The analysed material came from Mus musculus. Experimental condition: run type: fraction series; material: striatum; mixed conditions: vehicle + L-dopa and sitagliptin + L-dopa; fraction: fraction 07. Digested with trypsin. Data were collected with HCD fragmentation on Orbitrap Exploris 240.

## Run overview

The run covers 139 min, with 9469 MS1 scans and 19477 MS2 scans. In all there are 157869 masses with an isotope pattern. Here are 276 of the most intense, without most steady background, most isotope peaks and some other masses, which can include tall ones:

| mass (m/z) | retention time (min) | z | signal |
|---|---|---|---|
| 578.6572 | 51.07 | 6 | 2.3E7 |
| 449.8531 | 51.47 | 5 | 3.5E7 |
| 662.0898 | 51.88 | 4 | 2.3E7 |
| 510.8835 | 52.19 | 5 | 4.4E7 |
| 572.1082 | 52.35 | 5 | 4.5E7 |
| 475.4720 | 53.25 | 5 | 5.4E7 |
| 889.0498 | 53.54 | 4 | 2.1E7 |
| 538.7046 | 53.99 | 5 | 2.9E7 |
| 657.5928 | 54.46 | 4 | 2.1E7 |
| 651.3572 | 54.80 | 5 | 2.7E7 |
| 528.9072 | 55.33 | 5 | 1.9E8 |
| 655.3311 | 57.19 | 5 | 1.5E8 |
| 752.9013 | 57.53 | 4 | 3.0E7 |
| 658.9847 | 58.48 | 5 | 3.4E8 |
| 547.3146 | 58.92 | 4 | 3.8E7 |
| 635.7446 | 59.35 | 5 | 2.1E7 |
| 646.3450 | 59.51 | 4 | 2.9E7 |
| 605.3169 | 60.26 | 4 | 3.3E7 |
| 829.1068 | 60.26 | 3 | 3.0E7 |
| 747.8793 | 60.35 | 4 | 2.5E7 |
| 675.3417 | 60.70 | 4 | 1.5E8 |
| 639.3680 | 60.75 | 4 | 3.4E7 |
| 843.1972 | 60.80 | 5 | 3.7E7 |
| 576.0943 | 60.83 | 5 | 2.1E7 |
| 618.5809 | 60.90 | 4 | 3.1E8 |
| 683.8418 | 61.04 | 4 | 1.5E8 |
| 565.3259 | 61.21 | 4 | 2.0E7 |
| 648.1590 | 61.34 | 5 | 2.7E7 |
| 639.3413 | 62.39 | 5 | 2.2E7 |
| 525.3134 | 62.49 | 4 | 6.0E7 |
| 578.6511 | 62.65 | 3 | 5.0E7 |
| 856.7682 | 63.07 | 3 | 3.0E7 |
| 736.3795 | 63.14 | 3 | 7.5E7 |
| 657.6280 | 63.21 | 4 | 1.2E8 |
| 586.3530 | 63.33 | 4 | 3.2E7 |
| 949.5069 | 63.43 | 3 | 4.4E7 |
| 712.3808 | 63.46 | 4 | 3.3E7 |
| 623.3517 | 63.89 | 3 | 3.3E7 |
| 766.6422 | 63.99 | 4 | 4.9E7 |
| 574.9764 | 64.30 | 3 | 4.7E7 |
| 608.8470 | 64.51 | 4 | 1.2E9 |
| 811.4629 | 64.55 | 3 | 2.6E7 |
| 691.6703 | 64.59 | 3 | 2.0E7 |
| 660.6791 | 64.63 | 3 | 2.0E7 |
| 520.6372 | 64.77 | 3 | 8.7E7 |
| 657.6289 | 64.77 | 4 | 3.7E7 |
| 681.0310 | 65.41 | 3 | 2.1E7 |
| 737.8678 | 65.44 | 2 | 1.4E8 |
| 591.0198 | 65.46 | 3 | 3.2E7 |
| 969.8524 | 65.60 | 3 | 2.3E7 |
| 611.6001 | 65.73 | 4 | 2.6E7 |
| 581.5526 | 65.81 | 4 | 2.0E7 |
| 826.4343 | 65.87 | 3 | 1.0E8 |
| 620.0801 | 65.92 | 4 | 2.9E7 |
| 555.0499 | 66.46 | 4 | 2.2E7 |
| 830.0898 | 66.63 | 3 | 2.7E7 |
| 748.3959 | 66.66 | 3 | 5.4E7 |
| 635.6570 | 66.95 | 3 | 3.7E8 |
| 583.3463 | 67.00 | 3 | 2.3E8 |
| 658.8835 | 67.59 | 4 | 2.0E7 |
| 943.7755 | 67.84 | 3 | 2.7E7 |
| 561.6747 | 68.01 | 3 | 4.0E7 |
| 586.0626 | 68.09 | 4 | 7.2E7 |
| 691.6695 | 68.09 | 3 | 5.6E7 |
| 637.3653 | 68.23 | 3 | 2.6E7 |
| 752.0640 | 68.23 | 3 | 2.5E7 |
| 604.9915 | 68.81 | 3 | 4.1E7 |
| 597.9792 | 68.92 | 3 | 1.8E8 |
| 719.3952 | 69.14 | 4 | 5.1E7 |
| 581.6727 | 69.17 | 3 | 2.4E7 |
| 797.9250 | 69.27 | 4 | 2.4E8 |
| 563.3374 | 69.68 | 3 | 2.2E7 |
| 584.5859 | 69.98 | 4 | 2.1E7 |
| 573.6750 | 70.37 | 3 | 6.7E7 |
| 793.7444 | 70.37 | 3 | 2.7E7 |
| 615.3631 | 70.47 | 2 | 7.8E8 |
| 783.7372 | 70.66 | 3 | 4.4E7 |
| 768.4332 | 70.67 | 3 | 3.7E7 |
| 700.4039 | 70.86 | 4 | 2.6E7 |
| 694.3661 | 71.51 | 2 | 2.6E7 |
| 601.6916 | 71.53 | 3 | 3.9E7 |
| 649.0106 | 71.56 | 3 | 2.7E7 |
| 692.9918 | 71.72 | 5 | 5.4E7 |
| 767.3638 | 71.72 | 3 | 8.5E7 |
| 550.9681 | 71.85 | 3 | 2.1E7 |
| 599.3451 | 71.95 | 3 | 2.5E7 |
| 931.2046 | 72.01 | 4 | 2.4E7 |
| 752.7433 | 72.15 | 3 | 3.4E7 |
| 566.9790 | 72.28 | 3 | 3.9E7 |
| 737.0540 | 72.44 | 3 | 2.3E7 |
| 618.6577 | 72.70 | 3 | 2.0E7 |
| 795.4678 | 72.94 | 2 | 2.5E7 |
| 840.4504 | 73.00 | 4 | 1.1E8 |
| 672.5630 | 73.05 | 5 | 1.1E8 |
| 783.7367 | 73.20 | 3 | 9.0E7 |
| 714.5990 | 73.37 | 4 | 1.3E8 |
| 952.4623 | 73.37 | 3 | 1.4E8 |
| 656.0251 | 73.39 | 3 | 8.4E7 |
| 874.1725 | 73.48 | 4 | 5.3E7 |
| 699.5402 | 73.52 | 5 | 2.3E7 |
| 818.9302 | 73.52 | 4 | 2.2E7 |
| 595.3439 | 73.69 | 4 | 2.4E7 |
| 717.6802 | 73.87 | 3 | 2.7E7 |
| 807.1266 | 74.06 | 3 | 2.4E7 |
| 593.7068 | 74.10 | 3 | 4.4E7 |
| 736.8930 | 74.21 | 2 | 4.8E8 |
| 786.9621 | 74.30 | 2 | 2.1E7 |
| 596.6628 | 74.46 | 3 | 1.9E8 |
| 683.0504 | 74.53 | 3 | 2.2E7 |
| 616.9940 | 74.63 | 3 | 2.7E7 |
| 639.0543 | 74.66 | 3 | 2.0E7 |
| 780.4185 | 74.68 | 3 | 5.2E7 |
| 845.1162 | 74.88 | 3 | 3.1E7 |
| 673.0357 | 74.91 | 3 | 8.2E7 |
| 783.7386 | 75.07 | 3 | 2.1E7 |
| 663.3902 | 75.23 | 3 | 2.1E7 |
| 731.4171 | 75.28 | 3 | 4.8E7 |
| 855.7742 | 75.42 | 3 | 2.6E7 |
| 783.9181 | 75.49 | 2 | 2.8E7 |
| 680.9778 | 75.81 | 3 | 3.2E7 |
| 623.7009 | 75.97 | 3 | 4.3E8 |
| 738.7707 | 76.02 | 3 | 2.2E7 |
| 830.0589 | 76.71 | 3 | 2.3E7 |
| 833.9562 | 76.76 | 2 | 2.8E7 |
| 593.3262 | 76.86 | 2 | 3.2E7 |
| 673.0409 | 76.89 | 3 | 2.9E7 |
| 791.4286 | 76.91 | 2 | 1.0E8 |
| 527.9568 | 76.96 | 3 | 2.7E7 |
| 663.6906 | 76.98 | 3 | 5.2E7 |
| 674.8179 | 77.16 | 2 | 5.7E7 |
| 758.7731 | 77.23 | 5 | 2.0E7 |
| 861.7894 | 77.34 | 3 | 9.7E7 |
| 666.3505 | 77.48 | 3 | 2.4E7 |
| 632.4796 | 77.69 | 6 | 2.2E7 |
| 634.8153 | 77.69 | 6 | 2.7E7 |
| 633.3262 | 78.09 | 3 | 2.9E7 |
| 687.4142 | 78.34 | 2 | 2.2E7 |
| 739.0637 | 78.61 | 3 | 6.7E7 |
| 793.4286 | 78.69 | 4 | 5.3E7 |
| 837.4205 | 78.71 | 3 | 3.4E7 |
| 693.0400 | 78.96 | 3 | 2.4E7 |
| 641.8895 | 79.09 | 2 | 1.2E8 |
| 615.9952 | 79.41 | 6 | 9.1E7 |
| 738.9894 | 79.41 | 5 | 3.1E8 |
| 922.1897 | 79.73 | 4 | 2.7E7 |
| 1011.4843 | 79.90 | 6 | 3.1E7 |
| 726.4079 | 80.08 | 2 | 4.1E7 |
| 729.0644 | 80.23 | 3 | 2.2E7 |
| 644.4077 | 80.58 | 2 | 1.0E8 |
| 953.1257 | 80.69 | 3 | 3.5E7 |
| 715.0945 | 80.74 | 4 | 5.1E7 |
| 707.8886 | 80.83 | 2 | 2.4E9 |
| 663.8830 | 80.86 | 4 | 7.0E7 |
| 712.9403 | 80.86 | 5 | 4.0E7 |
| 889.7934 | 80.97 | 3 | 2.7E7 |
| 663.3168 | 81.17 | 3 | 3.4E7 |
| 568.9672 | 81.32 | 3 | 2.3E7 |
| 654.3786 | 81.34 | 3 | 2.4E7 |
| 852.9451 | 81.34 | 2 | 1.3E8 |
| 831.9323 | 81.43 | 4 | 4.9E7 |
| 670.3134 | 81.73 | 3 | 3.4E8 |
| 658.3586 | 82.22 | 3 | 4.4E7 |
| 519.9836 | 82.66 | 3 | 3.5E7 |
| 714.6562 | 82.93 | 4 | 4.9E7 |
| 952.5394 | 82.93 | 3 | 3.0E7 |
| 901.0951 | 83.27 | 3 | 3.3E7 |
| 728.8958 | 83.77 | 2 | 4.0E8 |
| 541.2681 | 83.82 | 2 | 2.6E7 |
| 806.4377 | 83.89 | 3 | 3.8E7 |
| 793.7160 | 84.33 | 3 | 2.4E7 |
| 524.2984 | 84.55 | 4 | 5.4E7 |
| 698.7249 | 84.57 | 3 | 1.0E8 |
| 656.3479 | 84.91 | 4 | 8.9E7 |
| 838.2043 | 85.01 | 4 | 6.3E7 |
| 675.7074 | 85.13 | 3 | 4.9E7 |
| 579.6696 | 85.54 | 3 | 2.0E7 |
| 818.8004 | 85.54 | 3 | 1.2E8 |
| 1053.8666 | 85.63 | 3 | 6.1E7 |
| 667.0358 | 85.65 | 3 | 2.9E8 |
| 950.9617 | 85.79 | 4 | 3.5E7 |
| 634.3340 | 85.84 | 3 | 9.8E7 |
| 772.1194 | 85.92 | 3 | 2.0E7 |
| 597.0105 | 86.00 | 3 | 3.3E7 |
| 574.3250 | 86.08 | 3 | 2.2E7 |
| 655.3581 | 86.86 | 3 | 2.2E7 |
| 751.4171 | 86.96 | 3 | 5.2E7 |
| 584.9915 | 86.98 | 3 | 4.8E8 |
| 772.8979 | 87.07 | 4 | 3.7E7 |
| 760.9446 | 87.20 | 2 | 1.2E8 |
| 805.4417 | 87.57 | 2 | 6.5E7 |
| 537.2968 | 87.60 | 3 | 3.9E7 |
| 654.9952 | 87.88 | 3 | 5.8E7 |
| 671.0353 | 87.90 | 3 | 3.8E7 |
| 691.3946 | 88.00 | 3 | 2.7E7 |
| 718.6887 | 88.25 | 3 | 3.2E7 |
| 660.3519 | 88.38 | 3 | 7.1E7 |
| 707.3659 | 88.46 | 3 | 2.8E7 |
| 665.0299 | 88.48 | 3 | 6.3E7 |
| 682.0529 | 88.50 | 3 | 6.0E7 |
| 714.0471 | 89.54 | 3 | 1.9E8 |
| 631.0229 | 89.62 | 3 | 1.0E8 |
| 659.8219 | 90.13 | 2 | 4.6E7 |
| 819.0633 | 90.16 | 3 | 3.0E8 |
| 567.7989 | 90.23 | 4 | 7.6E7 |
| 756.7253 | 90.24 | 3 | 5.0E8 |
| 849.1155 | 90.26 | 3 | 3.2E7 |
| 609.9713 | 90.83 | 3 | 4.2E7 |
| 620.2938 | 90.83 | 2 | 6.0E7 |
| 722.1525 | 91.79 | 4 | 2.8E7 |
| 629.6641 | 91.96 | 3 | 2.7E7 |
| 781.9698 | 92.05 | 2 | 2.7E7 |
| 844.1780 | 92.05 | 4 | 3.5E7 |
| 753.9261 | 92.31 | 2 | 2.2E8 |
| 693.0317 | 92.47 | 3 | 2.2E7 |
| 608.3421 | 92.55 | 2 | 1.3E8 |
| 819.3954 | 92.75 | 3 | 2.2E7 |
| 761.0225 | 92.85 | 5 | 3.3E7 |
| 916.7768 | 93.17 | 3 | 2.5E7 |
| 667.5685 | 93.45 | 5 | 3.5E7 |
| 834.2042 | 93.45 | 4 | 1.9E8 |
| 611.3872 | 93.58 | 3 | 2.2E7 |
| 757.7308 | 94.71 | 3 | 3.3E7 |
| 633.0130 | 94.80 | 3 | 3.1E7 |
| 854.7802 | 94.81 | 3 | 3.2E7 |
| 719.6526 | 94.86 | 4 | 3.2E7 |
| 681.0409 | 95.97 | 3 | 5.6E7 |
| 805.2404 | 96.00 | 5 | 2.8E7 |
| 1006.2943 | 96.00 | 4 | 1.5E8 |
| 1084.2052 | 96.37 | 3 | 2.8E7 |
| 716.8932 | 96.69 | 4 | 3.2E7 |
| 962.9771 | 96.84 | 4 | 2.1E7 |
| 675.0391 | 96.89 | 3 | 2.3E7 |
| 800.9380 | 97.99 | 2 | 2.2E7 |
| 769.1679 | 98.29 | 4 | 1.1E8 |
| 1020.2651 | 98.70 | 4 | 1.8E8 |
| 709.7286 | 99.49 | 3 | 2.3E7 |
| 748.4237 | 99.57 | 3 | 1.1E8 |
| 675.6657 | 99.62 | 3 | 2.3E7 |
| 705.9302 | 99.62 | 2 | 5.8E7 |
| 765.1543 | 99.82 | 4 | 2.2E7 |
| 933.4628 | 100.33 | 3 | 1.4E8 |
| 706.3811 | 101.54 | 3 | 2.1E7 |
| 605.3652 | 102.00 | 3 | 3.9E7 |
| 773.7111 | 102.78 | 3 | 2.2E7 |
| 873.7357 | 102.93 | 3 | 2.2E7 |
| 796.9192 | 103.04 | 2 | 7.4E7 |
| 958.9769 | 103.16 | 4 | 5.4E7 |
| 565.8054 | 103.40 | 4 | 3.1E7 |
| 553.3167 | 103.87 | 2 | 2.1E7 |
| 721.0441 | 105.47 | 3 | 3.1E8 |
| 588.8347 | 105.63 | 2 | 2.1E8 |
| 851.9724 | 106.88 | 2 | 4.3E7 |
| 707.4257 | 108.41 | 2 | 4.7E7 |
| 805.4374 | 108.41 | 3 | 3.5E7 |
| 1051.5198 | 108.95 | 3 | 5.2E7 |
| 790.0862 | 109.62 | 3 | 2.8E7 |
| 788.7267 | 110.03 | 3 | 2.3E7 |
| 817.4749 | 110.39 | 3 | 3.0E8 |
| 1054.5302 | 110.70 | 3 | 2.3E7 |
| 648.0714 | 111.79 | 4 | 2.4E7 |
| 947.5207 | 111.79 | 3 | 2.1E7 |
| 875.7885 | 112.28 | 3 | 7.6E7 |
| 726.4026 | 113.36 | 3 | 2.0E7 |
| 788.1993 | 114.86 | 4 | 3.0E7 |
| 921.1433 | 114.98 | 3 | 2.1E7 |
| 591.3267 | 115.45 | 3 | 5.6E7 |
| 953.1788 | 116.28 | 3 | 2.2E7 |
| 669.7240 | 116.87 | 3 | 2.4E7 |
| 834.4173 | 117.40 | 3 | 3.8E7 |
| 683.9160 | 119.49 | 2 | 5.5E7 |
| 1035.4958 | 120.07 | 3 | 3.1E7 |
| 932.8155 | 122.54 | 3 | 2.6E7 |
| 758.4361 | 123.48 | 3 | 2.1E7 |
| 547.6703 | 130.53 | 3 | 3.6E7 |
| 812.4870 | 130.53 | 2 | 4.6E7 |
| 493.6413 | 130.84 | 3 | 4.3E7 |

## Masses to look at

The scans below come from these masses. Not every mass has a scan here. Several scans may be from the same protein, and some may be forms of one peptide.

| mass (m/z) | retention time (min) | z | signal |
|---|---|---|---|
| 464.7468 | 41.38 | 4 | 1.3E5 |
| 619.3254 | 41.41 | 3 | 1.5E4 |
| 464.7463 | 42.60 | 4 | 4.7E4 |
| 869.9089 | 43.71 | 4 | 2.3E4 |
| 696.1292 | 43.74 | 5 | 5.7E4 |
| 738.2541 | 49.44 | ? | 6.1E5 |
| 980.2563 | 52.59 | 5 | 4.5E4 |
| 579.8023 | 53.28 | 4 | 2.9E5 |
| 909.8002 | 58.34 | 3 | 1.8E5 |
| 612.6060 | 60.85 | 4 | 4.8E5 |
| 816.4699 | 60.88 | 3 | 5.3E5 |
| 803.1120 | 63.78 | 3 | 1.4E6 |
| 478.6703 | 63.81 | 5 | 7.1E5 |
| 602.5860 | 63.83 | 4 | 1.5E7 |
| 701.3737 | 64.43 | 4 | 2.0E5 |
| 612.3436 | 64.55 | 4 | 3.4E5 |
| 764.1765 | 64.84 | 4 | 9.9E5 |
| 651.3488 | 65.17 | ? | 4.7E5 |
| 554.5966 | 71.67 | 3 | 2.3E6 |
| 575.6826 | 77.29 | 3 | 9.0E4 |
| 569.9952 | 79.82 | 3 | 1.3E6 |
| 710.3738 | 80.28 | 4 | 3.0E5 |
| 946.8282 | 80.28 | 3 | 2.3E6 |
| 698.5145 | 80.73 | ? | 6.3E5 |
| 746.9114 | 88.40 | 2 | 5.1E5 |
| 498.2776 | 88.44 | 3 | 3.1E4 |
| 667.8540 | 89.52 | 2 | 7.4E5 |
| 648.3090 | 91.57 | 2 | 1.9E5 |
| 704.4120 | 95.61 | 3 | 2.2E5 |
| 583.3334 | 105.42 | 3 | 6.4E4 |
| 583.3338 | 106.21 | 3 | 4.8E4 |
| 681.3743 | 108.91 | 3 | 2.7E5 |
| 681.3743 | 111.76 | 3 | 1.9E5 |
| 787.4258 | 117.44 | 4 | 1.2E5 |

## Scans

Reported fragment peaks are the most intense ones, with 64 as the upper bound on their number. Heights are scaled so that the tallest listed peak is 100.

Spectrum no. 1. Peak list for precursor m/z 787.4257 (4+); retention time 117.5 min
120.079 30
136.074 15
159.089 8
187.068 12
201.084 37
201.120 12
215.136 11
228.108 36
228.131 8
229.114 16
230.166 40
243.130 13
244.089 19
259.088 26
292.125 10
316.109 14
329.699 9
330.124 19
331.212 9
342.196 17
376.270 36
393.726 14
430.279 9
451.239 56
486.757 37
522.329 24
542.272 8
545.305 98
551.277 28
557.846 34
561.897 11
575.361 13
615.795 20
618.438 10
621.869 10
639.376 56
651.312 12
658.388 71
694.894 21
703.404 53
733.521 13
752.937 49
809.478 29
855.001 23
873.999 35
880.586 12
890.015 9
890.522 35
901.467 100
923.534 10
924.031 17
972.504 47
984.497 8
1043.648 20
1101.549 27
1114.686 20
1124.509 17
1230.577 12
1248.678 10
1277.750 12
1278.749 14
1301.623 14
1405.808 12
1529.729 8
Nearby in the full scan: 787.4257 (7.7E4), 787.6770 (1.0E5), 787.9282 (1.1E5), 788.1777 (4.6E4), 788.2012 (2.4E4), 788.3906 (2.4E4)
Ranking:
1) [TMT6plex]-TVDLQDAEEAVELVQYAYFK[TMT6plex]K[TMT6plex] (0.99)
Fragment assignments: 120.079 Imm-F, 136.074 Imm-Y, 187.068 int DA, 201.084 int AE, 201.120 int DL-CO, 215.136 int EL-CO, 228.131 int VQ, 229.114 int DL, 230.166 intact tag, 243.130 int EL, 244.089 int QD, 259.088 int EE, 292.125 int QY, 316.109 int DAE, 330.124 int AEE, 331.212 b1, 342.196 int VEL, 376.270 y1, 430.279 b2, 522.329 y4++, 545.305 b3, 557.846 y5++, 639.376 y6++, 658.388 b4, 694.894 y7-NH3++, 703.404 y7++, 733.521 y2, 752.937 y8++, 809.478 y9++, 873.999 y10++, 880.586 y3, 901.467 b6, 923.534 y11++, 924.031 y11++ isotope, 972.504 b7, 1043.648 y4, 1101.549 b8, 1114.686 y5, 1230.577 b9, 1277.750 y6, 1278.749 y6 isotope, 1301.623 b10, 1405.808 y7, 1529.729 b12

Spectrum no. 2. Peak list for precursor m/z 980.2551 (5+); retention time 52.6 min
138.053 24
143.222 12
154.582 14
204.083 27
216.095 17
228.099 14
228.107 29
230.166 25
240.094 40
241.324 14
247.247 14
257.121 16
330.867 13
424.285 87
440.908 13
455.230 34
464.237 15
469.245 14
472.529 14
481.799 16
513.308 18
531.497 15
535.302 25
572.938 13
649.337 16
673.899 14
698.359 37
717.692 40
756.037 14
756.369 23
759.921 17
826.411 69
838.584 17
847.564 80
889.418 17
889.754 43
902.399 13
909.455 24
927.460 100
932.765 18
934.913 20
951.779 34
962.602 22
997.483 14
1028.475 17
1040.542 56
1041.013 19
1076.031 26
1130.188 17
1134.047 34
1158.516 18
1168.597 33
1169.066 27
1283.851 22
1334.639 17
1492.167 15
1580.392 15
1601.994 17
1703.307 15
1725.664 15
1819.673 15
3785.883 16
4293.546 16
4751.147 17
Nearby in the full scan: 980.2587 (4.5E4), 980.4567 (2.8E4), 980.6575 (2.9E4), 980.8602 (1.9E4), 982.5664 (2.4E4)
Ranking:
1) [TMT6plex]-FTGYQTIQQQSSSETEGEGGNTADASSEEEGDRVEDGK[TMT6plex]GK[TMT6plex] isolated at M+1 (0.80)
2) [TMT6plex]-FTGYQTIQQQSSSETEGEGGN[Deamidated]TADASSEEEGDRVEDGK[TMT6plex]GK[TMT6plex] (0.05)
3) something unlisted (0.15)
Fragment assignments, assuming the first: 230.166 intact tag, 424.285 y4++, 481.799 y5++, 535.302 b3, 673.899 y8++, 698.359 b4, 717.692 y16+++, 756.037 y17+++, 756.369 y17+++ isotope, 759.921 y10++, 826.411 b5, 847.564 y4, 889.418 y22+++, 889.754 y22+++ isotope, 909.455 b6-H2O, 927.460 b6, 962.602 y5, 1040.542 b7, 1076.031 y16++, 1168.597 b8, 1169.066 y18++

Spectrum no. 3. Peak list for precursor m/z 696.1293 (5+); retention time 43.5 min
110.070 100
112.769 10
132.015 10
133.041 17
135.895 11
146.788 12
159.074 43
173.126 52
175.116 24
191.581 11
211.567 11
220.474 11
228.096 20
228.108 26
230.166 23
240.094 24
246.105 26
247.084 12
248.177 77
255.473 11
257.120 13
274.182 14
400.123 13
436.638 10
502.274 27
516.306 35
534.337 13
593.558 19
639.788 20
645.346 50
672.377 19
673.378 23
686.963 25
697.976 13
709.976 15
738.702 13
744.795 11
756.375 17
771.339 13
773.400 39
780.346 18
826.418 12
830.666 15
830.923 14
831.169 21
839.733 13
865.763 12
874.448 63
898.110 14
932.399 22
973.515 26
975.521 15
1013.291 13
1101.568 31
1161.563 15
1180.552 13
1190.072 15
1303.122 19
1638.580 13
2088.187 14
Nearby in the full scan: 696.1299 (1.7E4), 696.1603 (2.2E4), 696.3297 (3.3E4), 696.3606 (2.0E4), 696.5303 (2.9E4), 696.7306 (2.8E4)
Ranking:
1) [TMT6plex]-TGSIQQC[Carbamidomethyl]VSHGYAFSQEEHGAVTQEEIVR (0.90)
Fragment assignments: 110.070 Imm-H, 133.041 Imm-C(cam), 175.116 y1, 230.166 intact tag, 274.182 y2, 516.306 y4, 645.346 y5, 756.375 y6-NH3, 773.400 y6, 874.448 y7, 973.515 y8, 1101.568 y10

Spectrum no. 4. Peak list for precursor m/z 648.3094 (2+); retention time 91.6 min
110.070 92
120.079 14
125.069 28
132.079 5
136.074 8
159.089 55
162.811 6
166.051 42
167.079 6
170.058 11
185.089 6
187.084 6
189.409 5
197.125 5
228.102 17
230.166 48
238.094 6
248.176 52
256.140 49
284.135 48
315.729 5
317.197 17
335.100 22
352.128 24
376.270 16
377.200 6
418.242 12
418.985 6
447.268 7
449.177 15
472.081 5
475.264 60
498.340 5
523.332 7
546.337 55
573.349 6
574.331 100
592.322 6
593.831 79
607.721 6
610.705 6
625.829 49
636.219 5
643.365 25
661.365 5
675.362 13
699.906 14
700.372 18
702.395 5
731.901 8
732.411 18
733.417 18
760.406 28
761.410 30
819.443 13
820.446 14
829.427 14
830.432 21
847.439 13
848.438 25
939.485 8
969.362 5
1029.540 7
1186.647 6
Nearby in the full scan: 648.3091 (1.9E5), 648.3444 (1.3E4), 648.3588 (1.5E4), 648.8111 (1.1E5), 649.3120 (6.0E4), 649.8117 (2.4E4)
Ranking:
1) [TMT6plex]-STGVWSPWM[Oxidation] (0.99)
Fragment assignments: 159.089 Imm-W, 166.051 y1, 230.166 intact tag, 317.197 b1, 352.128 y2, 418.242 b2, 447.268 a3, 449.177 y3, 475.264 b3, 546.337 a4, 574.331 b4, 732.411 a5, 760.406 b5, 819.443 a6, 829.427 b6-H2O, 847.439 b6

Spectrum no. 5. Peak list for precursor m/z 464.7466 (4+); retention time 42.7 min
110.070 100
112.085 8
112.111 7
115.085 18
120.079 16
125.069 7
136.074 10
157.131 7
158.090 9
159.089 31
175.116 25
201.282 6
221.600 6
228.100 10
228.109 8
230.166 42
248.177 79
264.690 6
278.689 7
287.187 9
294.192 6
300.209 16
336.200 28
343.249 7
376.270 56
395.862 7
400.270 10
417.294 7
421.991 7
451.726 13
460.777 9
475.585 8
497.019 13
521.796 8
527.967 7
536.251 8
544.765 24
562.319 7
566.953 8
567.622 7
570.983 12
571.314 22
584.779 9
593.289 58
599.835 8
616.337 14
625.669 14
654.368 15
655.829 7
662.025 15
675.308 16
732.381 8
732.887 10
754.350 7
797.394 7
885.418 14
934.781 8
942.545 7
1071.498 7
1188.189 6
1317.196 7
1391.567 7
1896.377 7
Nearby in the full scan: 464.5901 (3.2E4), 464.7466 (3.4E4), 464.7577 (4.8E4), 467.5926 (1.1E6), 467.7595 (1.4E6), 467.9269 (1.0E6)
Ranking:
1) [TMT6plex]-GLRDPWARNEAWR (0.99)
Fragment assignments: 112.085 Imm-R-NH3, 158.090 y1-NH3, 159.089 Imm-W, 175.116 y1, 230.166 intact tag, 278.689 b3++, 287.187 b1, 336.200 b4++, 395.862 y9+++, 400.270 b2, 451.726 y7++, 475.585 b10+++, 536.251 y8-NH3++, 544.765 y8++, 584.779 y9-NH3++, 593.289 y9++, 654.368 b4-NH3, 675.308 y5, 754.350 int PWARNE, 885.418 y7-NH3, 1071.498 y8-NH3

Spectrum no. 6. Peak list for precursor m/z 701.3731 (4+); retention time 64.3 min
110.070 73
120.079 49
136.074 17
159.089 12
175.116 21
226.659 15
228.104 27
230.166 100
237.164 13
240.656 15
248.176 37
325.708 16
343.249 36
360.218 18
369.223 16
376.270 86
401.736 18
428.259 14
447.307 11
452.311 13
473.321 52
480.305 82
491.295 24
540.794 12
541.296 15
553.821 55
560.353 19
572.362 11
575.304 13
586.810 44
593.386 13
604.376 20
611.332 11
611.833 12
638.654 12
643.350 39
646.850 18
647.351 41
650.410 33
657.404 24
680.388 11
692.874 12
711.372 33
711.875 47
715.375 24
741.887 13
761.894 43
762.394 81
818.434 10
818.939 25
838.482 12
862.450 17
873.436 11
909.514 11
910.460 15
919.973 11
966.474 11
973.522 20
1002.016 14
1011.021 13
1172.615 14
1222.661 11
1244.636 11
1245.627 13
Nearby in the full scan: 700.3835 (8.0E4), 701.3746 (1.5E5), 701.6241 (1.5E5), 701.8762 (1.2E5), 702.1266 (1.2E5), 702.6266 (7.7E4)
Ranking:
1) [TMT6plex]-LHLGSTQNSLTEADFQELGRK[TMT6plex] (0.99)
Fragment assignments: 110.070 Imm-H, 120.079 Imm-F, 230.166 intact tag, 240.656 b2++, 325.708 b4++, 343.249 b1, 360.218 b5-H2O++, 369.223 b5++, 376.270 y1, 452.311 a2, 480.305 b2, 540.794 b8++, 541.296 b8++ isotope, 553.821 y7++, 572.362 y3-NH3, 575.304 b9-H2O++, 593.386 b3, 611.332 y8++, 611.833 y8++ isotope, 646.850 y9++, 650.410 b4, 711.372 y10++, 711.875 y10++ isotope, 761.894 y11++, 818.434 y12++, 838.482 b6, 910.460 y14-NH3++

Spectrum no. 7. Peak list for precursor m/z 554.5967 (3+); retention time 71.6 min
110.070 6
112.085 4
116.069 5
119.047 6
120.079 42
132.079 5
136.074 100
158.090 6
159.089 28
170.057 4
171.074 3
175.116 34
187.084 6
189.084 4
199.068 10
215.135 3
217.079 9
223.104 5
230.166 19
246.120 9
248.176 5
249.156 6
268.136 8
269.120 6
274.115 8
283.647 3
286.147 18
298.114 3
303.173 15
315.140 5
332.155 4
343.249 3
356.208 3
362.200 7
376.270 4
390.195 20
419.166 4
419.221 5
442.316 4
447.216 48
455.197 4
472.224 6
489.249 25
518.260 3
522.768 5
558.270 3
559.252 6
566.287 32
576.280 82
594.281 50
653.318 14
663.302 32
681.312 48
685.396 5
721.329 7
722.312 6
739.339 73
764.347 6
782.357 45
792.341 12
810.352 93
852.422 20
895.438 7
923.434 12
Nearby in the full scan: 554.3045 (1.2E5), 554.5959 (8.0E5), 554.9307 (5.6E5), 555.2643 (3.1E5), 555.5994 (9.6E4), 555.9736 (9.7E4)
Ranking:
1) [TMT6plex]-C[Carbamidomethyl]GFSELYSWQR (0.99)
Fragment assignments: 112.085 Imm-R-NH3, 120.079 Imm-F, 136.074 Imm-Y, 158.090 y1-NH3, 159.089 Imm-W, 175.116 y1, 189.084 int SE-CO, 199.068 int SE-H2O, 217.079 int SE, 230.166 intact tag, 246.120 int SW-CO, 274.115 int SW, 286.147 y2-NH3, 303.173 y2, 315.140 int WQ, 362.200 a1, 390.195 b1, 419.221 a2, 447.216 b2, 472.224 y3-NH3, 489.249 y3, 558.270 y4-H2O, 559.252 y4-NH3, 566.287 a3, 576.280 y4, 594.281 b3, 653.318 a4, 663.302 b4-H2O, 681.312 b4, 721.329 y5-H2O, 722.312 y5-NH3, 739.339 y5, 782.357 a5, 792.341 b5-H2O, 810.352 b5, 852.422 y6, 895.438 a6, 923.434 b6

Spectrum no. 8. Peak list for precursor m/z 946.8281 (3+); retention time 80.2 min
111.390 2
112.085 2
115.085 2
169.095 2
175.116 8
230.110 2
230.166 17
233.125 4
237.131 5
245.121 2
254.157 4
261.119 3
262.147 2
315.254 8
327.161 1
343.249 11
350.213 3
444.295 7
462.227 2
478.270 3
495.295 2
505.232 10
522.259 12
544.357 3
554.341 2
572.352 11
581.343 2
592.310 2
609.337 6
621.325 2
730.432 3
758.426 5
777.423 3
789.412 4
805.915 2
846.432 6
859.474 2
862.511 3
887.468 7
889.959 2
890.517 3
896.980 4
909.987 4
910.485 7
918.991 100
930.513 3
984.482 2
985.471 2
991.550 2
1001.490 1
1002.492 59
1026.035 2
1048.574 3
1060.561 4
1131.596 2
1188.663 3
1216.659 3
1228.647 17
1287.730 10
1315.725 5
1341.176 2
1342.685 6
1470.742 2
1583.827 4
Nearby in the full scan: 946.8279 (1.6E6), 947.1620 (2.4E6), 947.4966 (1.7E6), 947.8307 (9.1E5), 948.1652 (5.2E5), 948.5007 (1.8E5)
Ranking:
1) [TMT6plex]-ITQWEDPRLQNPAITGPAVPYSR (0.99)
Fragment assignments: 112.085 Imm-R-NH3, 169.095 int PA, 175.116 y1, 230.110 int TQ, 230.166 intact tag, 233.125 int PY-CO, 245.121 y2-NH3, 254.157 int PR, 261.119 int PY, 262.147 y2, 315.254 a1, 327.161 int TGPA, 343.249 b1, 444.295 b2, 495.295 int PRLQ, 505.232 y4-NH3, 522.259 y4, 544.357 a3, 554.341 b3-H2O, 572.352 b3, 609.337 int PRLQN, 621.325 y5, 730.432 a4, 758.426 b4, 789.412 y7, 805.915 b11++, 846.432 y8, 859.474 a5, 887.468 b5, 889.959 b13++, 909.987 y17-H2O++, 910.485 y17-NH3++, 918.991 y17++, 984.482 b6-H2O, 985.471 b6-NH3, 1002.492 b6, 1060.561 y10, 1131.596 y11, 1228.647 y12, 1342.685 y13, 1470.742 y14, 1583.827 y15

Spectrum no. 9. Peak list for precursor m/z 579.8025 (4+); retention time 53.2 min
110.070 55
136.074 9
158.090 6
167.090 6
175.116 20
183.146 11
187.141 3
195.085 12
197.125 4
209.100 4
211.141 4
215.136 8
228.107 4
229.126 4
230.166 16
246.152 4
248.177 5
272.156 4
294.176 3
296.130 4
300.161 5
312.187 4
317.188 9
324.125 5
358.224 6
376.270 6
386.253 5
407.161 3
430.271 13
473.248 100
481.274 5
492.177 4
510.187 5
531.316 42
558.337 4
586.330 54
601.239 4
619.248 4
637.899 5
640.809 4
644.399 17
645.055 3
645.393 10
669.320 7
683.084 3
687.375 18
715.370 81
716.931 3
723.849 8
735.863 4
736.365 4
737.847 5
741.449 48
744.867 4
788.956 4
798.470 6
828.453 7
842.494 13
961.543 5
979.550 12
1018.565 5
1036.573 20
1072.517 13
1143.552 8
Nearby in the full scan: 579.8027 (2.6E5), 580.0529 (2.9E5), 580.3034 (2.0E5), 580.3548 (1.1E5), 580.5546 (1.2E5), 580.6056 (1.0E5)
Ranking:
1) [TMT6plex]-GADLEIEDAHGHTPLTLAAR (0.99)
Fragment assignments: 110.070 Imm-H, 158.090 y1-NH3, 167.090 int HG-CO, 175.116 y1, 183.146 int PL-CO, 187.141 int LT-CO, 195.085 int HG, 197.125 int LT-H2O, 209.100 int AH, 211.141 int PL, 215.136 int LT, 229.126 y2-NH3, 230.166 intact tag, 246.152 y2, 294.176 int TPL-H2O, 296.130 int GHT, 300.161 y3-NH3, 312.187 int TPL, 317.188 y3, 324.125 int DAH, 358.224 b2, 430.271 y4, 473.248 b3, 481.274 y9-H2O++, 531.316 y5, 558.337 a4, 586.330 b4, 640.809 b10++, 644.399 y6, 669.320 b11++, 687.375 a5, 715.370 b5, 735.863 y14-H2O++, 736.365 y14-H2O++ isotope, 737.847 b12++, 741.449 y7, 744.867 y14++, 828.453 b6, 842.494 y8, 961.543 y9-H2O, 979.550 y9, 1018.565 y10-H2O, 1036.573 y10, 1072.517 b8, 1143.552 b9

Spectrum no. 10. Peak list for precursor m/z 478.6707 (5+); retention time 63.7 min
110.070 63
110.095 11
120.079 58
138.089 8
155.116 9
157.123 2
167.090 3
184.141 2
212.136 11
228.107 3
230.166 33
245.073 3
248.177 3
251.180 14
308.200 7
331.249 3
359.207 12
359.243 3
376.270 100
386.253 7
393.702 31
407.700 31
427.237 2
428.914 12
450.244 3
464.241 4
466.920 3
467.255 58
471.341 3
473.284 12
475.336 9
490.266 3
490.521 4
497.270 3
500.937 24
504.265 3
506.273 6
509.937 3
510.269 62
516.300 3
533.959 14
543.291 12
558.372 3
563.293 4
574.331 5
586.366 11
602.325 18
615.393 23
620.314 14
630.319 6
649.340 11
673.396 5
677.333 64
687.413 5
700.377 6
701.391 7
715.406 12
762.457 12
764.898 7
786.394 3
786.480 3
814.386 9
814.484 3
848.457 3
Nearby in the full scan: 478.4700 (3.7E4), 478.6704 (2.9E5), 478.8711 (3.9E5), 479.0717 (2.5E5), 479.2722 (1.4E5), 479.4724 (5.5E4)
Ranking:
1) [TMT6plex]-EFGGGHIK[TMT6plex]DEVFGT[Dehydrated]VK[TMT6plex] (0.90)
Fragment assignments: 110.070 Imm-H, 120.079 Imm-F, 230.166 intact tag, 245.073 int DE, 308.200 y4++, 359.207 b1, 359.243 y1-NH3, 376.270 y1, 407.700 b6++, 428.914 b8+++, 464.241 b7++, 467.255 b9+++, 471.341 int IK[TMT6plex], 473.284 int K[TMT6plex]D, 475.336 y2, 506.273 b2, 510.269 b10+++, 543.291 b11+++, 558.372 y3, 563.293 b3, 586.366 int IK[TMT6plex]D, 602.325 int K[TMT6plex]DE, 615.393 y4, 620.314 b4, 649.340 a5, 677.333 b5, 700.377 b9++, 701.391 int K[TMT6plex]DEV, 715.406 int IK[TMT6plex]DE, 762.457 y5, 764.898 b10++, 786.394 a6, 814.386 b6

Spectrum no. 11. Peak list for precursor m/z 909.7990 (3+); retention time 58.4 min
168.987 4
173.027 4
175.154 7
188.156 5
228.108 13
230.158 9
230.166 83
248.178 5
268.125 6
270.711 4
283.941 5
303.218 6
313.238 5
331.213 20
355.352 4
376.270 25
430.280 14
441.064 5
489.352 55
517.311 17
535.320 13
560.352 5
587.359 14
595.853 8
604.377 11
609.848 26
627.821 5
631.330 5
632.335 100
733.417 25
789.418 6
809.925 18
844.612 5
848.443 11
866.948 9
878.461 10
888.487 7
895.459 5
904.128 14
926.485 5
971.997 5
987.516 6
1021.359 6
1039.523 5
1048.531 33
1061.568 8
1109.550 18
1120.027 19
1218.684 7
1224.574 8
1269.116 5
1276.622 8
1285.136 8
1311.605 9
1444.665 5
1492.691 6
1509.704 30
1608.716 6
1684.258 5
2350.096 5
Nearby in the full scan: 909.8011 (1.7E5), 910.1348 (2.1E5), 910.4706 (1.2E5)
Ranking:
1) [TMT6plex]-TVSN[Deamidated]GTAK[TMT6plex]PTSDNFDEDLK[TMT6plex] (0.99)
Fragment assignments: 230.166 intact tag, 303.218 a1, 331.213 b1, 376.270 y1, 430.280 b2, 489.352 y2, 517.311 b3, 587.359 int GTAK[TMT6plex], 604.377 y3, 609.848 b8++, 632.335 b4, 733.417 y4, 809.925 b12++, 848.443 y5, 866.948 b13++, 904.128 precursor-NH3+++, 1039.523 y15-H2O++, 1048.531 y15++, 1109.550 y7, 1120.027 b17++, 1218.684 b8, 1224.574 y8, 1311.605 y9, 1509.704 y11

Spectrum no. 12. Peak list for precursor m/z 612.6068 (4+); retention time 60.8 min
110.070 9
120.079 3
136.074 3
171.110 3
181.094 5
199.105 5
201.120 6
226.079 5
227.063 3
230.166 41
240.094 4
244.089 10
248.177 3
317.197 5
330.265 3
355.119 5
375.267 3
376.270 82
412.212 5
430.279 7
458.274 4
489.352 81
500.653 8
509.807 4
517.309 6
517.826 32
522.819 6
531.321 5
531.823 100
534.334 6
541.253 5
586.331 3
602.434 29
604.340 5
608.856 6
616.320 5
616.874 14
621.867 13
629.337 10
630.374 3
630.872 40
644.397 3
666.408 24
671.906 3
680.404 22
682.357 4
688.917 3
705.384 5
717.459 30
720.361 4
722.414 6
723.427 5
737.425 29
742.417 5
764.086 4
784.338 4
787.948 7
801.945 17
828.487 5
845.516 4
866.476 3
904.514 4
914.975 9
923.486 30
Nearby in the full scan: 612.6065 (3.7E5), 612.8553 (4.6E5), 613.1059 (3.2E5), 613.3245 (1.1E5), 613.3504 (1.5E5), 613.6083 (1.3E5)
Ranking:
1) [TMT6plex]-SLSSTK[TMT6plex]PTVNEQDLLK[TMT6plex] (0.99)
Fragment assignments: 171.110 int PT-CO, 181.094 int PT-H2O, 199.105 int PT, 201.120 int LS, 226.079 int NE-H2O, 230.166 intact tag, 244.089 int NE, 317.197 b1, 376.270 y1, 412.212 int PTVN, 430.279 b2, 489.352 y2, 517.309 b3, 522.819 b6-H2O++, 531.823 b6++, 541.253 int PTVNE, 586.331 b4-H2O, 602.434 y3, 604.340 b4, 621.867 b8-H2O++, 630.872 b8++, 680.404 b9++, 705.384 b5, 717.459 y4, 737.425 b10++, 801.945 b11++, 828.487 y5-NH3, 845.516 y5, 914.975 b13-NH3++, 923.486 b13++

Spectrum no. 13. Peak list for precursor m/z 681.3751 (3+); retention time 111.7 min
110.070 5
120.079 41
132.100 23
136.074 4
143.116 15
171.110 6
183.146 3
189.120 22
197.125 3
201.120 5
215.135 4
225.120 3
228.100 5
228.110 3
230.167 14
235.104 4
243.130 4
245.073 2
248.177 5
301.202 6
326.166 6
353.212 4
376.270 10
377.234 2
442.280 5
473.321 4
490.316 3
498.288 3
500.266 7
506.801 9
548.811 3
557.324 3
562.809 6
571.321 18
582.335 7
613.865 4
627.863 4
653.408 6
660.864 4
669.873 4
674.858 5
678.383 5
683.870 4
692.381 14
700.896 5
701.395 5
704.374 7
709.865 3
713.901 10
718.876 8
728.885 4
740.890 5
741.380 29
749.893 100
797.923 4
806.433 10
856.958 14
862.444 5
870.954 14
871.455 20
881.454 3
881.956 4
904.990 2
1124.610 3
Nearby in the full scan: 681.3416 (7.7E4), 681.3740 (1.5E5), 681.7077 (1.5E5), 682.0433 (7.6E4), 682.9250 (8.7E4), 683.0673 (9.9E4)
Ranking:
1) [TMT6plex]-RRVLEEELEDLELGL (0.99)
Fragment assignments: 132.100 y1, 171.110 y2-H2O, 189.120 y2, 215.135 int LE-CO, 225.120 int LE-H2O, 230.167 intact tag, 243.130 int LE, 245.073 int ED, 442.280 b5++, 498.288 b6-NH3++, 506.801 b6++, 562.809 b7-NH3++, 571.321 b7++, 627.863 b8++, 683.870 b9-NH3++, 692.381 b9++, 740.890 b10-H2O++, 741.380 b10-NH3++, 749.893 b10++, 797.923 b11-NH3++, 806.433 b11++, 862.444 b12-NH3++, 870.954 b12++, 871.455 b12++ isotope, 1124.610 b7-NH3

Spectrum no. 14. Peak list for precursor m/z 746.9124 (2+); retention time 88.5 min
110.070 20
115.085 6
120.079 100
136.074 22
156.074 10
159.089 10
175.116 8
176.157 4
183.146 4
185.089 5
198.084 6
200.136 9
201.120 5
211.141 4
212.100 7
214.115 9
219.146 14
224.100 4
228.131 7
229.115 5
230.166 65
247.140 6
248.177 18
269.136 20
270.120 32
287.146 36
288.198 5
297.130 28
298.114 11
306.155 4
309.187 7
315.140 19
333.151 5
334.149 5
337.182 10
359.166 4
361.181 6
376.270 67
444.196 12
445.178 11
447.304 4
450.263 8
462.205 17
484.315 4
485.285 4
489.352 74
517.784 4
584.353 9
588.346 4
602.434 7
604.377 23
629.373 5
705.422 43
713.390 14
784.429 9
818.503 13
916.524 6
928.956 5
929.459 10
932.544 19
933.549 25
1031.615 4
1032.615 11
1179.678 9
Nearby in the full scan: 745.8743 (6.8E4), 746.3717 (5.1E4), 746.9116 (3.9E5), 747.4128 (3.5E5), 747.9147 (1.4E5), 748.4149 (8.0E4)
Ranking:
1) QWFVNITDIK[TMT6plex] (0.99)
Fragment assignments: 120.079 Imm-F, 159.089 Imm-W, 200.136 int NI-CO, 201.120 int DI-CO, 214.115 int VN, 219.146 int FV-CO, 228.131 int NI, 229.115 int DI, 230.166 intact tag, 247.140 int FV, 287.146 a2, 297.130 b2-H2O, 298.114 b2-NH3, 306.155 int WF-CO, 315.140 b2, 334.149 int WF, 361.181 int FVN, 376.270 y1, 444.196 b3-H2O, 445.178 b3-NH3, 462.205 b3, 489.352 y2, 604.377 y3, 705.422 y4, 818.503 y5, 932.544 y6, 1031.615 y7

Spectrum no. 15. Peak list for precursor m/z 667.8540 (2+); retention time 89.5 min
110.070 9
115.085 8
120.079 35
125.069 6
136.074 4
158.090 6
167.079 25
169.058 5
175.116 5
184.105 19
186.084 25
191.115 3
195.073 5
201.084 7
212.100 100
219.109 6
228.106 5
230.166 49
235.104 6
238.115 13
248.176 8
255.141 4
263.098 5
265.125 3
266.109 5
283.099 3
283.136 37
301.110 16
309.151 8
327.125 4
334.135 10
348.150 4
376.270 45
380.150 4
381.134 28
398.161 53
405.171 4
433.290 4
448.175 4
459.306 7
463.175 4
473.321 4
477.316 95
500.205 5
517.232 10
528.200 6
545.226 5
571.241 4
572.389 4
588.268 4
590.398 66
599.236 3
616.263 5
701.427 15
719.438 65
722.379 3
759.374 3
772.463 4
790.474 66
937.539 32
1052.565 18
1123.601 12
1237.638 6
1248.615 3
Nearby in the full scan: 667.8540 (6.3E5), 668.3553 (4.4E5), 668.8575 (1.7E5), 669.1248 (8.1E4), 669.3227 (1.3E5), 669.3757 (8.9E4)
Ranking: unknown

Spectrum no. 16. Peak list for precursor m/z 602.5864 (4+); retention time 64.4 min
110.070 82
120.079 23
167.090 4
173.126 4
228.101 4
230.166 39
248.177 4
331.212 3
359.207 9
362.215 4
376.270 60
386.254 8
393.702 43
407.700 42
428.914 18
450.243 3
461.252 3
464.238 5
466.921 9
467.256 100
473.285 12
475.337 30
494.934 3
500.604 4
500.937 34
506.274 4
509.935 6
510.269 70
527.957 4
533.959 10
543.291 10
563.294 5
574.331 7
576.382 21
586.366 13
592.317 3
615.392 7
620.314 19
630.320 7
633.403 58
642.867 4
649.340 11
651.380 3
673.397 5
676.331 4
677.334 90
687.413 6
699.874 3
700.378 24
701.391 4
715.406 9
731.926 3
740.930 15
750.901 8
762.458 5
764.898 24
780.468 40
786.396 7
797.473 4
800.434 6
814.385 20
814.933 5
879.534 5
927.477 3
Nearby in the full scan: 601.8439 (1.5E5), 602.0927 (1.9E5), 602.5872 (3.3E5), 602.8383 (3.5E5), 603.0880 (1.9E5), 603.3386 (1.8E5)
Compared with scan 10, this peptide measures about 18.00 Da heavier. Recurring here: that scan's b8+++, b9++, b9+++, b10++, b10+++, b11+++, y1 and y2. Moved by the same mass: that scan's y3 to 576.382, y4 to 633.403, y5 to 780.468.
Ranking:
1) [TMT6plex]-EFGGGHIK[TMT6plex]DEVFGTVK[TMT6plex] (0.99)
Fragment assignments: 110.070 Imm-H, 120.079 Imm-F, 230.166 intact tag, 331.212 a1, 359.207 b1, 376.270 y1, 407.700 b6++, 428.914 b8+++, 464.238 b7++, 467.256 b9+++, 473.285 int K[TMT6plex]D, 475.337 y2, 506.274 b2, 510.269 b10+++, 543.291 b11+++, 563.294 b3, 576.382 y3, 586.366 int IK[TMT6plex]D, 592.317 b12+++, 615.392 y4-H2O, 620.314 b4, 633.403 y4, 642.867 b8++, 649.340 a5, 677.334 b5, 700.378 b9++, 701.391 int K[TMT6plex]DEV, 715.406 int IK[TMT6plex]DE, 731.926 y9-H2O++, 740.930 y9++, 762.458 y5-H2O, 764.898 b10++, 780.468 y5, 786.396 a6, 797.473 y10++, 814.385 b6, 879.534 y6, 927.477 b7

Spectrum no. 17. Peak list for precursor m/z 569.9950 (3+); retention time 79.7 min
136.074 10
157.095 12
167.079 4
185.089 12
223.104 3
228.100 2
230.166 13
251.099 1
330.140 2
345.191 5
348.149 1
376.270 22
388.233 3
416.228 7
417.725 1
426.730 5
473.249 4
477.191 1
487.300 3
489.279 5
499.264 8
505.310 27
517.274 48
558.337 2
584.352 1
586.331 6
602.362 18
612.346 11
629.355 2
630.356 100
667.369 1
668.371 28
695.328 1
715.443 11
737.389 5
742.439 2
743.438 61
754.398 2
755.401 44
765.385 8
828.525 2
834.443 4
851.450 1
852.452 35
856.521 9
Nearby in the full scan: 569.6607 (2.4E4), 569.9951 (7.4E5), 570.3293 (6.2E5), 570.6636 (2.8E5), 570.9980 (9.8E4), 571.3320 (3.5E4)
Ranking:
1) [TMT6plex]-DATLLLPSYEK[TMT6plex] (0.99)
Fragment assignments: 136.074 Imm-Y, 157.095 int PS-CO, 167.079 int PS-H2O, 185.089 int PS, 223.104 int SY-CO, 230.166 intact tag, 251.099 int SY, 330.140 int PSY-H2O, 345.191 b1, 348.149 int PSY, 376.270 y1, 388.233 a2, 416.228 b2, 417.725 y5-H2O++, 426.730 y5++, 477.191 int PSYE, 487.300 y2-H2O, 489.279 a3, 499.264 b3-H2O, 505.310 y2, 517.274 b3, 602.362 a4, 612.346 b4-H2O, 630.356 b4, 668.371 y3, 715.443 a5, 737.389 y4-H2O, 743.438 b5, 755.401 y4, 828.525 a6, 834.443 y5-H2O, 852.452 y5, 856.521 b6

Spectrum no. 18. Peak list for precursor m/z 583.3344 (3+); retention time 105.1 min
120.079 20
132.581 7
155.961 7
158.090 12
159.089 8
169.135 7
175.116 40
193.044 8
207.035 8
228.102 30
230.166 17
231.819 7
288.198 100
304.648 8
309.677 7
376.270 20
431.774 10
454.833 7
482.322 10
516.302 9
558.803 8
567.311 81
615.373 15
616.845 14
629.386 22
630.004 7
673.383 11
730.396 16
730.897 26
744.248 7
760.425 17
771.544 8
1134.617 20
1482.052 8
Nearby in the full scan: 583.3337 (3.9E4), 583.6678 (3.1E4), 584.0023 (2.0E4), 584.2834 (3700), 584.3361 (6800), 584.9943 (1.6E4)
Ranking:
1) [TMT6plex]-IRFMLQDVIDLR (0.45)
2) [TMT6plex]-IRFMLQDVLDLR (0.45)
Fragment assignments, assuming the first: 120.079 Imm-F, 158.090 y1-NH3, 175.116 y1, 230.166 intact tag, 288.198 y2, 482.322 b2-NH3, 516.302 y4, 558.803 b7-NH3++, 567.311 b7++, 615.373 y5, 616.845 b8++, 629.386 b3-NH3, 673.383 b9++, 730.396 y6, 730.897 b10++, 760.425 b4-NH3

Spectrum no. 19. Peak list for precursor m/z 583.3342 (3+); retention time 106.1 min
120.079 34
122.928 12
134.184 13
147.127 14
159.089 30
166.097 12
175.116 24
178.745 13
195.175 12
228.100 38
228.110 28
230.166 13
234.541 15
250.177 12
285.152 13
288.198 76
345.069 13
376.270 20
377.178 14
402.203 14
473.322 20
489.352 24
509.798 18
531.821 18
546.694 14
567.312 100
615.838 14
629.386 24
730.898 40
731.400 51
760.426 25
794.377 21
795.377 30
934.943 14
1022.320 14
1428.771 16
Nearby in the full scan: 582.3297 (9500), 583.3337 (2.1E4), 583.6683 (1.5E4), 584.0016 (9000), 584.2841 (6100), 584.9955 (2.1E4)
Ranking:
1) [TMT6plex]-IRFMLQDVIDLR (0.45)
2) [TMT6plex]-IRFMLQDVLDLR (0.45)
Fragment assignments, assuming the first: 120.079 Imm-F, 175.116 y1, 230.166 intact tag, 250.177 b2++, 288.198 y2, 509.798 b6++, 567.312 b7++, 629.386 b3-NH3, 730.898 b10++, 731.400 b10++ isotope, 760.426 b4-NH3

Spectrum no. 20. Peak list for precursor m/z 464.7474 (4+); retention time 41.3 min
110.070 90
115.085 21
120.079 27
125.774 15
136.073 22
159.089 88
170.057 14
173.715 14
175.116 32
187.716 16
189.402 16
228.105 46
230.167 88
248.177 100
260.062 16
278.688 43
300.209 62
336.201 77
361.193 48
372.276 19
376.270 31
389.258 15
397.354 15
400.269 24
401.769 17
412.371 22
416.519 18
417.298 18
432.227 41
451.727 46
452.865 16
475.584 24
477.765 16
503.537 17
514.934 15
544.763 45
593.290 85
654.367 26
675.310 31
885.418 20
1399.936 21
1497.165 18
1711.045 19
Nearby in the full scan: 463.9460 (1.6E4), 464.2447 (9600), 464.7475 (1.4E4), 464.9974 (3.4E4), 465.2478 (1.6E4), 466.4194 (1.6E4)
Same precursor as scan 5. The peaks in common include that scan's b3++, b4++, b10+++, y1, y5, y7++, y8++ and y9++.
Ranking:
1) [TMT6plex]-GLRDPWARNEAWR (0.99)
Fragment assignments: 159.089 Imm-W, 175.116 y1, 230.167 intact tag, 278.688 b3++, 336.201 b4++, 361.193 y2, 372.276 a2, 400.269 b2, 432.227 y3, 451.727 y7++, 475.584 b10+++, 477.765 b6++, 544.763 y8++, 593.290 y9++, 654.367 b4-NH3, 675.310 y5, 885.418 y7-NH3

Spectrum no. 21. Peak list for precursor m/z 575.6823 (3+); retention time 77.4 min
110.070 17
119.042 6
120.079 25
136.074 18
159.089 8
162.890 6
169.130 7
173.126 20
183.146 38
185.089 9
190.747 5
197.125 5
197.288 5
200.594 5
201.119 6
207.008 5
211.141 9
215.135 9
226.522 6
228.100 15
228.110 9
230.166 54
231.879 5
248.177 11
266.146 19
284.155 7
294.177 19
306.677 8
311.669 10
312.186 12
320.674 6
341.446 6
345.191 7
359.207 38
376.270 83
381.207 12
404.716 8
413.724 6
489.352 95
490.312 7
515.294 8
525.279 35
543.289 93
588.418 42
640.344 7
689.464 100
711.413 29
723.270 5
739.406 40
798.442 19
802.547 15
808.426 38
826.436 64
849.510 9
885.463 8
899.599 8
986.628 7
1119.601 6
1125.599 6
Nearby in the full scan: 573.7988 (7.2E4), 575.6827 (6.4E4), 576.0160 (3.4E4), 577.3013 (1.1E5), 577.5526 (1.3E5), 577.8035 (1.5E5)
Ranking:
1) [TMT6plex]-EPSPVSPITVLK[TMT6plex] (0.99)
Fragment assignments: 169.130 int PV-CO, 173.126 int TV-CO, 183.146 int PI-CO, 185.089 int PS, 197.125 int PV, 201.119 int TV, 211.141 int PI, 215.135 int IT, 230.166 intact tag, 266.146 int SPV-H2O, 284.155 int SPV, 294.177 int PIT-H2O, 312.186 int PIT, 359.207 b1, 376.270 y1, 381.207 int PSPV, 489.352 y2, 515.294 a3, 525.279 b3-H2O, 543.289 b3, 588.418 y3, 640.344 b4, 689.464 y4, 711.413 a5, 739.406 b5, 798.442 a6, 802.547 y5, 808.426 b6-H2O, 826.436 b6, 899.599 y6, 986.628 y7, 1119.601 b9-H2O

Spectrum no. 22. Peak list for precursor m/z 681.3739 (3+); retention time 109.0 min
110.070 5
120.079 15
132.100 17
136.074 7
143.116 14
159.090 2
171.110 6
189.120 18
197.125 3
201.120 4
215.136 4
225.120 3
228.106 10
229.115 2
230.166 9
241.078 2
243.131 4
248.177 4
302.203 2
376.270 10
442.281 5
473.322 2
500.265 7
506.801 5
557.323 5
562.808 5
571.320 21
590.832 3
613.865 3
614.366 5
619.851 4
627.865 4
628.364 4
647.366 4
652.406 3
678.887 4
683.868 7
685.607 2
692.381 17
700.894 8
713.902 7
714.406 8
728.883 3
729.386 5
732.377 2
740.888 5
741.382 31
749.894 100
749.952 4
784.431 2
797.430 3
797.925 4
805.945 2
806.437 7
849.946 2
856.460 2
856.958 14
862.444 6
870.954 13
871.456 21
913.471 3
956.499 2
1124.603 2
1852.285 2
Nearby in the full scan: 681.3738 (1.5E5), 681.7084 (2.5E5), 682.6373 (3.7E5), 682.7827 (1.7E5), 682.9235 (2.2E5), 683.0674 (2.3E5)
Same precursor as scan 13, but 3 min earlier. Shared peaks include that scan's b7++, b8++, b9++, b10++, b11++, b12++, y1 and y2.
Ranking:
1) [TMT6plex]-RRVLEEELEDLELGL (0.99)
Fragment assignments: 132.100 y1, 171.110 y2-H2O, 189.120 y2, 201.120 int DL-CO, 215.136 int LE-CO, 225.120 int LE-H2O, 229.115 int DL, 230.166 intact tag, 243.131 int LE, 302.203 y3, 442.281 b5++, 506.801 b6++, 562.808 b7-NH3++, 571.320 b7++, 627.865 b8++, 628.364 b8++ isotope, 683.868 b9-NH3++, 692.381 b9++, 740.888 b10-H2O++, 741.382 b10-NH3++, 749.894 b10++, 797.430 b11-H2O++, 797.925 b11-NH3++, 806.437 b11++, 862.444 b12-NH3++, 870.954 b12++, 871.456 b12++ isotope, 1124.603 b7-NH3

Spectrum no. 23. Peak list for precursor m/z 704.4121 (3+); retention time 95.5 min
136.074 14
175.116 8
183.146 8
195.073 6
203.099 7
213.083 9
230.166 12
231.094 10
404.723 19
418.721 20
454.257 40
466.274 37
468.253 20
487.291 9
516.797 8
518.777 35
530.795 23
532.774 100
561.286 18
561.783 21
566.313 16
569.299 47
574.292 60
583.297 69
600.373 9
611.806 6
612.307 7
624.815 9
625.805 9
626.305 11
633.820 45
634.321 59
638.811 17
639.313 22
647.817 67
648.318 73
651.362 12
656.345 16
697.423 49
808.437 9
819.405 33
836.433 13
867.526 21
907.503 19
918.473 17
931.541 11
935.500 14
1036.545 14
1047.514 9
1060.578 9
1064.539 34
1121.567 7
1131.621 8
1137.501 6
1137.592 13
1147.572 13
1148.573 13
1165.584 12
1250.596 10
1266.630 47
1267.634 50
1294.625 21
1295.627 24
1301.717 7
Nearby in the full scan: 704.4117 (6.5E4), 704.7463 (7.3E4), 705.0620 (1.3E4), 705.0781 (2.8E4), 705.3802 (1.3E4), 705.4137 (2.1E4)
Ranking:
1) [TMT6plex]-RVLFADEALGLPLAQLR (0.99)
Fragment assignments: 175.116 y1, 230.166 intact tag, 466.274 b6++, 487.291 y4, 530.795 b7++, 566.313 b8++, 600.373 y5, 651.362 b10++, 697.423 y6, 867.526 y8, 931.541 b6, 1060.578 b7, 1131.621 b8, 1301.717 b10

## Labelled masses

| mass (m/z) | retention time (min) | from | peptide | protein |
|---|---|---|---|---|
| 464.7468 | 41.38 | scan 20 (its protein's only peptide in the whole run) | [TMT6plex]-GLRDPWARNEAWR | Ndufb3 (rests on one peptide) |
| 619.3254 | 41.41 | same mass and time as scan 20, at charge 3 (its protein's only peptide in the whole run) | [TMT6plex]-GLRDPWARNEAWR | Ndufb3 (rests on one peptide) |
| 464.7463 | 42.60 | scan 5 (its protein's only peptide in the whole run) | [TMT6plex]-GLRDPWARNEAWR | Ndufb3 (rests on one peptide) |
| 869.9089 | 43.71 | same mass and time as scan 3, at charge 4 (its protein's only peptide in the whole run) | [TMT6plex]-TGSIQQC[Carbamidomethyl]VSHGYAFSQEEHGAVTQEEIVR | Atp8a2 (rests on one peptide) |
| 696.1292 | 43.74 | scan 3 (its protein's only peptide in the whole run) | [TMT6plex]-TGSIQQC[Carbamidomethyl]VSHGYAFSQEEHGAVTQEEIVR | Atp8a2 (rests on one peptide) |
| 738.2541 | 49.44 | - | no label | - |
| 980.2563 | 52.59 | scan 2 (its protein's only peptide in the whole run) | [TMT6plex]-FTGYQTIQQQSSSETEGEGGNTADASSEEEGDRVEDGK[TMT6plex]GK[TMT6plex] isolated at M+1 (uncertain) | Hdgfl3 (rests on one peptide) |
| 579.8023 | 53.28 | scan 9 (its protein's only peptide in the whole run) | [TMT6plex]-GADLEIEDAHGHTPLTLAAR | Ankrd50 (rests on one peptide) |
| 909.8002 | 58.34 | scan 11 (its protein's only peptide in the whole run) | [TMT6plex]-TVSN[Deamidated]GTAK[TMT6plex]PTSDNFDEDLK[TMT6plex] | Tmem87b (rests on one peptide) |
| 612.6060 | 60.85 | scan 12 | [TMT6plex]-SLSSTK[TMT6plex]PTVNEQDLLK[TMT6plex] | Vps4b |
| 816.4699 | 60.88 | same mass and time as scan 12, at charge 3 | [TMT6plex]-SLSSTK[TMT6plex]PTVNEQDLLK[TMT6plex] | Vps4b |
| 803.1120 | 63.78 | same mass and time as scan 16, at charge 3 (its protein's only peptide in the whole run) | [TMT6plex]-EFGGGHIK[TMT6plex]DEVFGTVK[TMT6plex] | Twf1 (rests on one peptide) |
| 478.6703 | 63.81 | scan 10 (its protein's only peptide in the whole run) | [TMT6plex]-EFGGGHIK[TMT6plex]DEVFGT[Dehydrated]VK[TMT6plex] | Twf1 (rests on one peptide) |
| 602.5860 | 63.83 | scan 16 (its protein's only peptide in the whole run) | [TMT6plex]-EFGGGHIK[TMT6plex]DEVFGTVK[TMT6plex] | Twf1 (rests on one peptide) |
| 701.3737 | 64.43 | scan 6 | [TMT6plex]-LHLGSTQNSLTEADFQELGRK[TMT6plex] | Vps4b |
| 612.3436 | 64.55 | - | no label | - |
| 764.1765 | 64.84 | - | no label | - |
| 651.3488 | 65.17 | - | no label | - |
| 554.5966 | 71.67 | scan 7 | [TMT6plex]-C[Carbamidomethyl]GFSELYSWQR | Iars2 |
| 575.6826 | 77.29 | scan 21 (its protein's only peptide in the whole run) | [TMT6plex]-EPSPVSPITVLK[TMT6plex] | Chrna4 (rests on one peptide) |
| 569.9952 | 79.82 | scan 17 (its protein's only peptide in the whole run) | [TMT6plex]-DATLLLPSYEK[TMT6plex] | Dtx3 (rests on one peptide) |
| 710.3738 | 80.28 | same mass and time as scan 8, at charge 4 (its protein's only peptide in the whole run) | [TMT6plex]-ITQWEDPRLQNPAITGPAVPYSR | Nedd4l (rests on one peptide) |
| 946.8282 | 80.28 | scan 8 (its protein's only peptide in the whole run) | [TMT6plex]-ITQWEDPRLQNPAITGPAVPYSR | Nedd4l (rests on one peptide) |
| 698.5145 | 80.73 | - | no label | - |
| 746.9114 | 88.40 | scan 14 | QWFVNITDIK[TMT6plex] | Iars2 |
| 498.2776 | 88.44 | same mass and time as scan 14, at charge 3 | QWFVNITDIK[TMT6plex] | Iars2 |
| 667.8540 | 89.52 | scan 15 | no label | - |
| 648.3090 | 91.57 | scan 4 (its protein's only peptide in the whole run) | [TMT6plex]-STGVWSPWM[Oxidation] | Arsb (rests on one peptide) |
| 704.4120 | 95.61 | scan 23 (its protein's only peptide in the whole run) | [TMT6plex]-RVLFADEALGLPLAQLR | Ppp1r3f (rests on one peptide) |
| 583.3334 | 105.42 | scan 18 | [TMT6plex]-IRFMLQDVIDLR (I or L uncertain) | Eif4g3 (or a close relative) |
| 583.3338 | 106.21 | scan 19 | [TMT6plex]-IRFMLQDVIDLR (I or L uncertain) | Eif4g3 (or a close relative) |
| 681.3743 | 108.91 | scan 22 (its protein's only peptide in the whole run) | [TMT6plex]-RRVLEEELEDLELGL | Pym1 (rests on one peptide) |
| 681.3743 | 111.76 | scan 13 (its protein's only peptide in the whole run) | [TMT6plex]-RRVLEEELEDLELGL | Pym1 (rests on one peptide) |
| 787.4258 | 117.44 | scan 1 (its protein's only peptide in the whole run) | [TMT6plex]-TVDLQDAEEAVELVQYAYFK[TMT6plex]K[TMT6plex] | Mcm3 (rests on one peptide) |

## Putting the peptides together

- Scans 6 and 12: 2 peptides of Vacuolar protein sorting-associated protein 4B (Vps4b, P46467). These scans cover residues 312-332 and 417-432 of its 444 residues.
- Scans 7 and 14: 2 peptides of Isoleucine--tRNA ligase, mitochondrial (Iars2, Q8BIJ6). These scans cover residues 91-101 and 480-489 of its 1012 residues.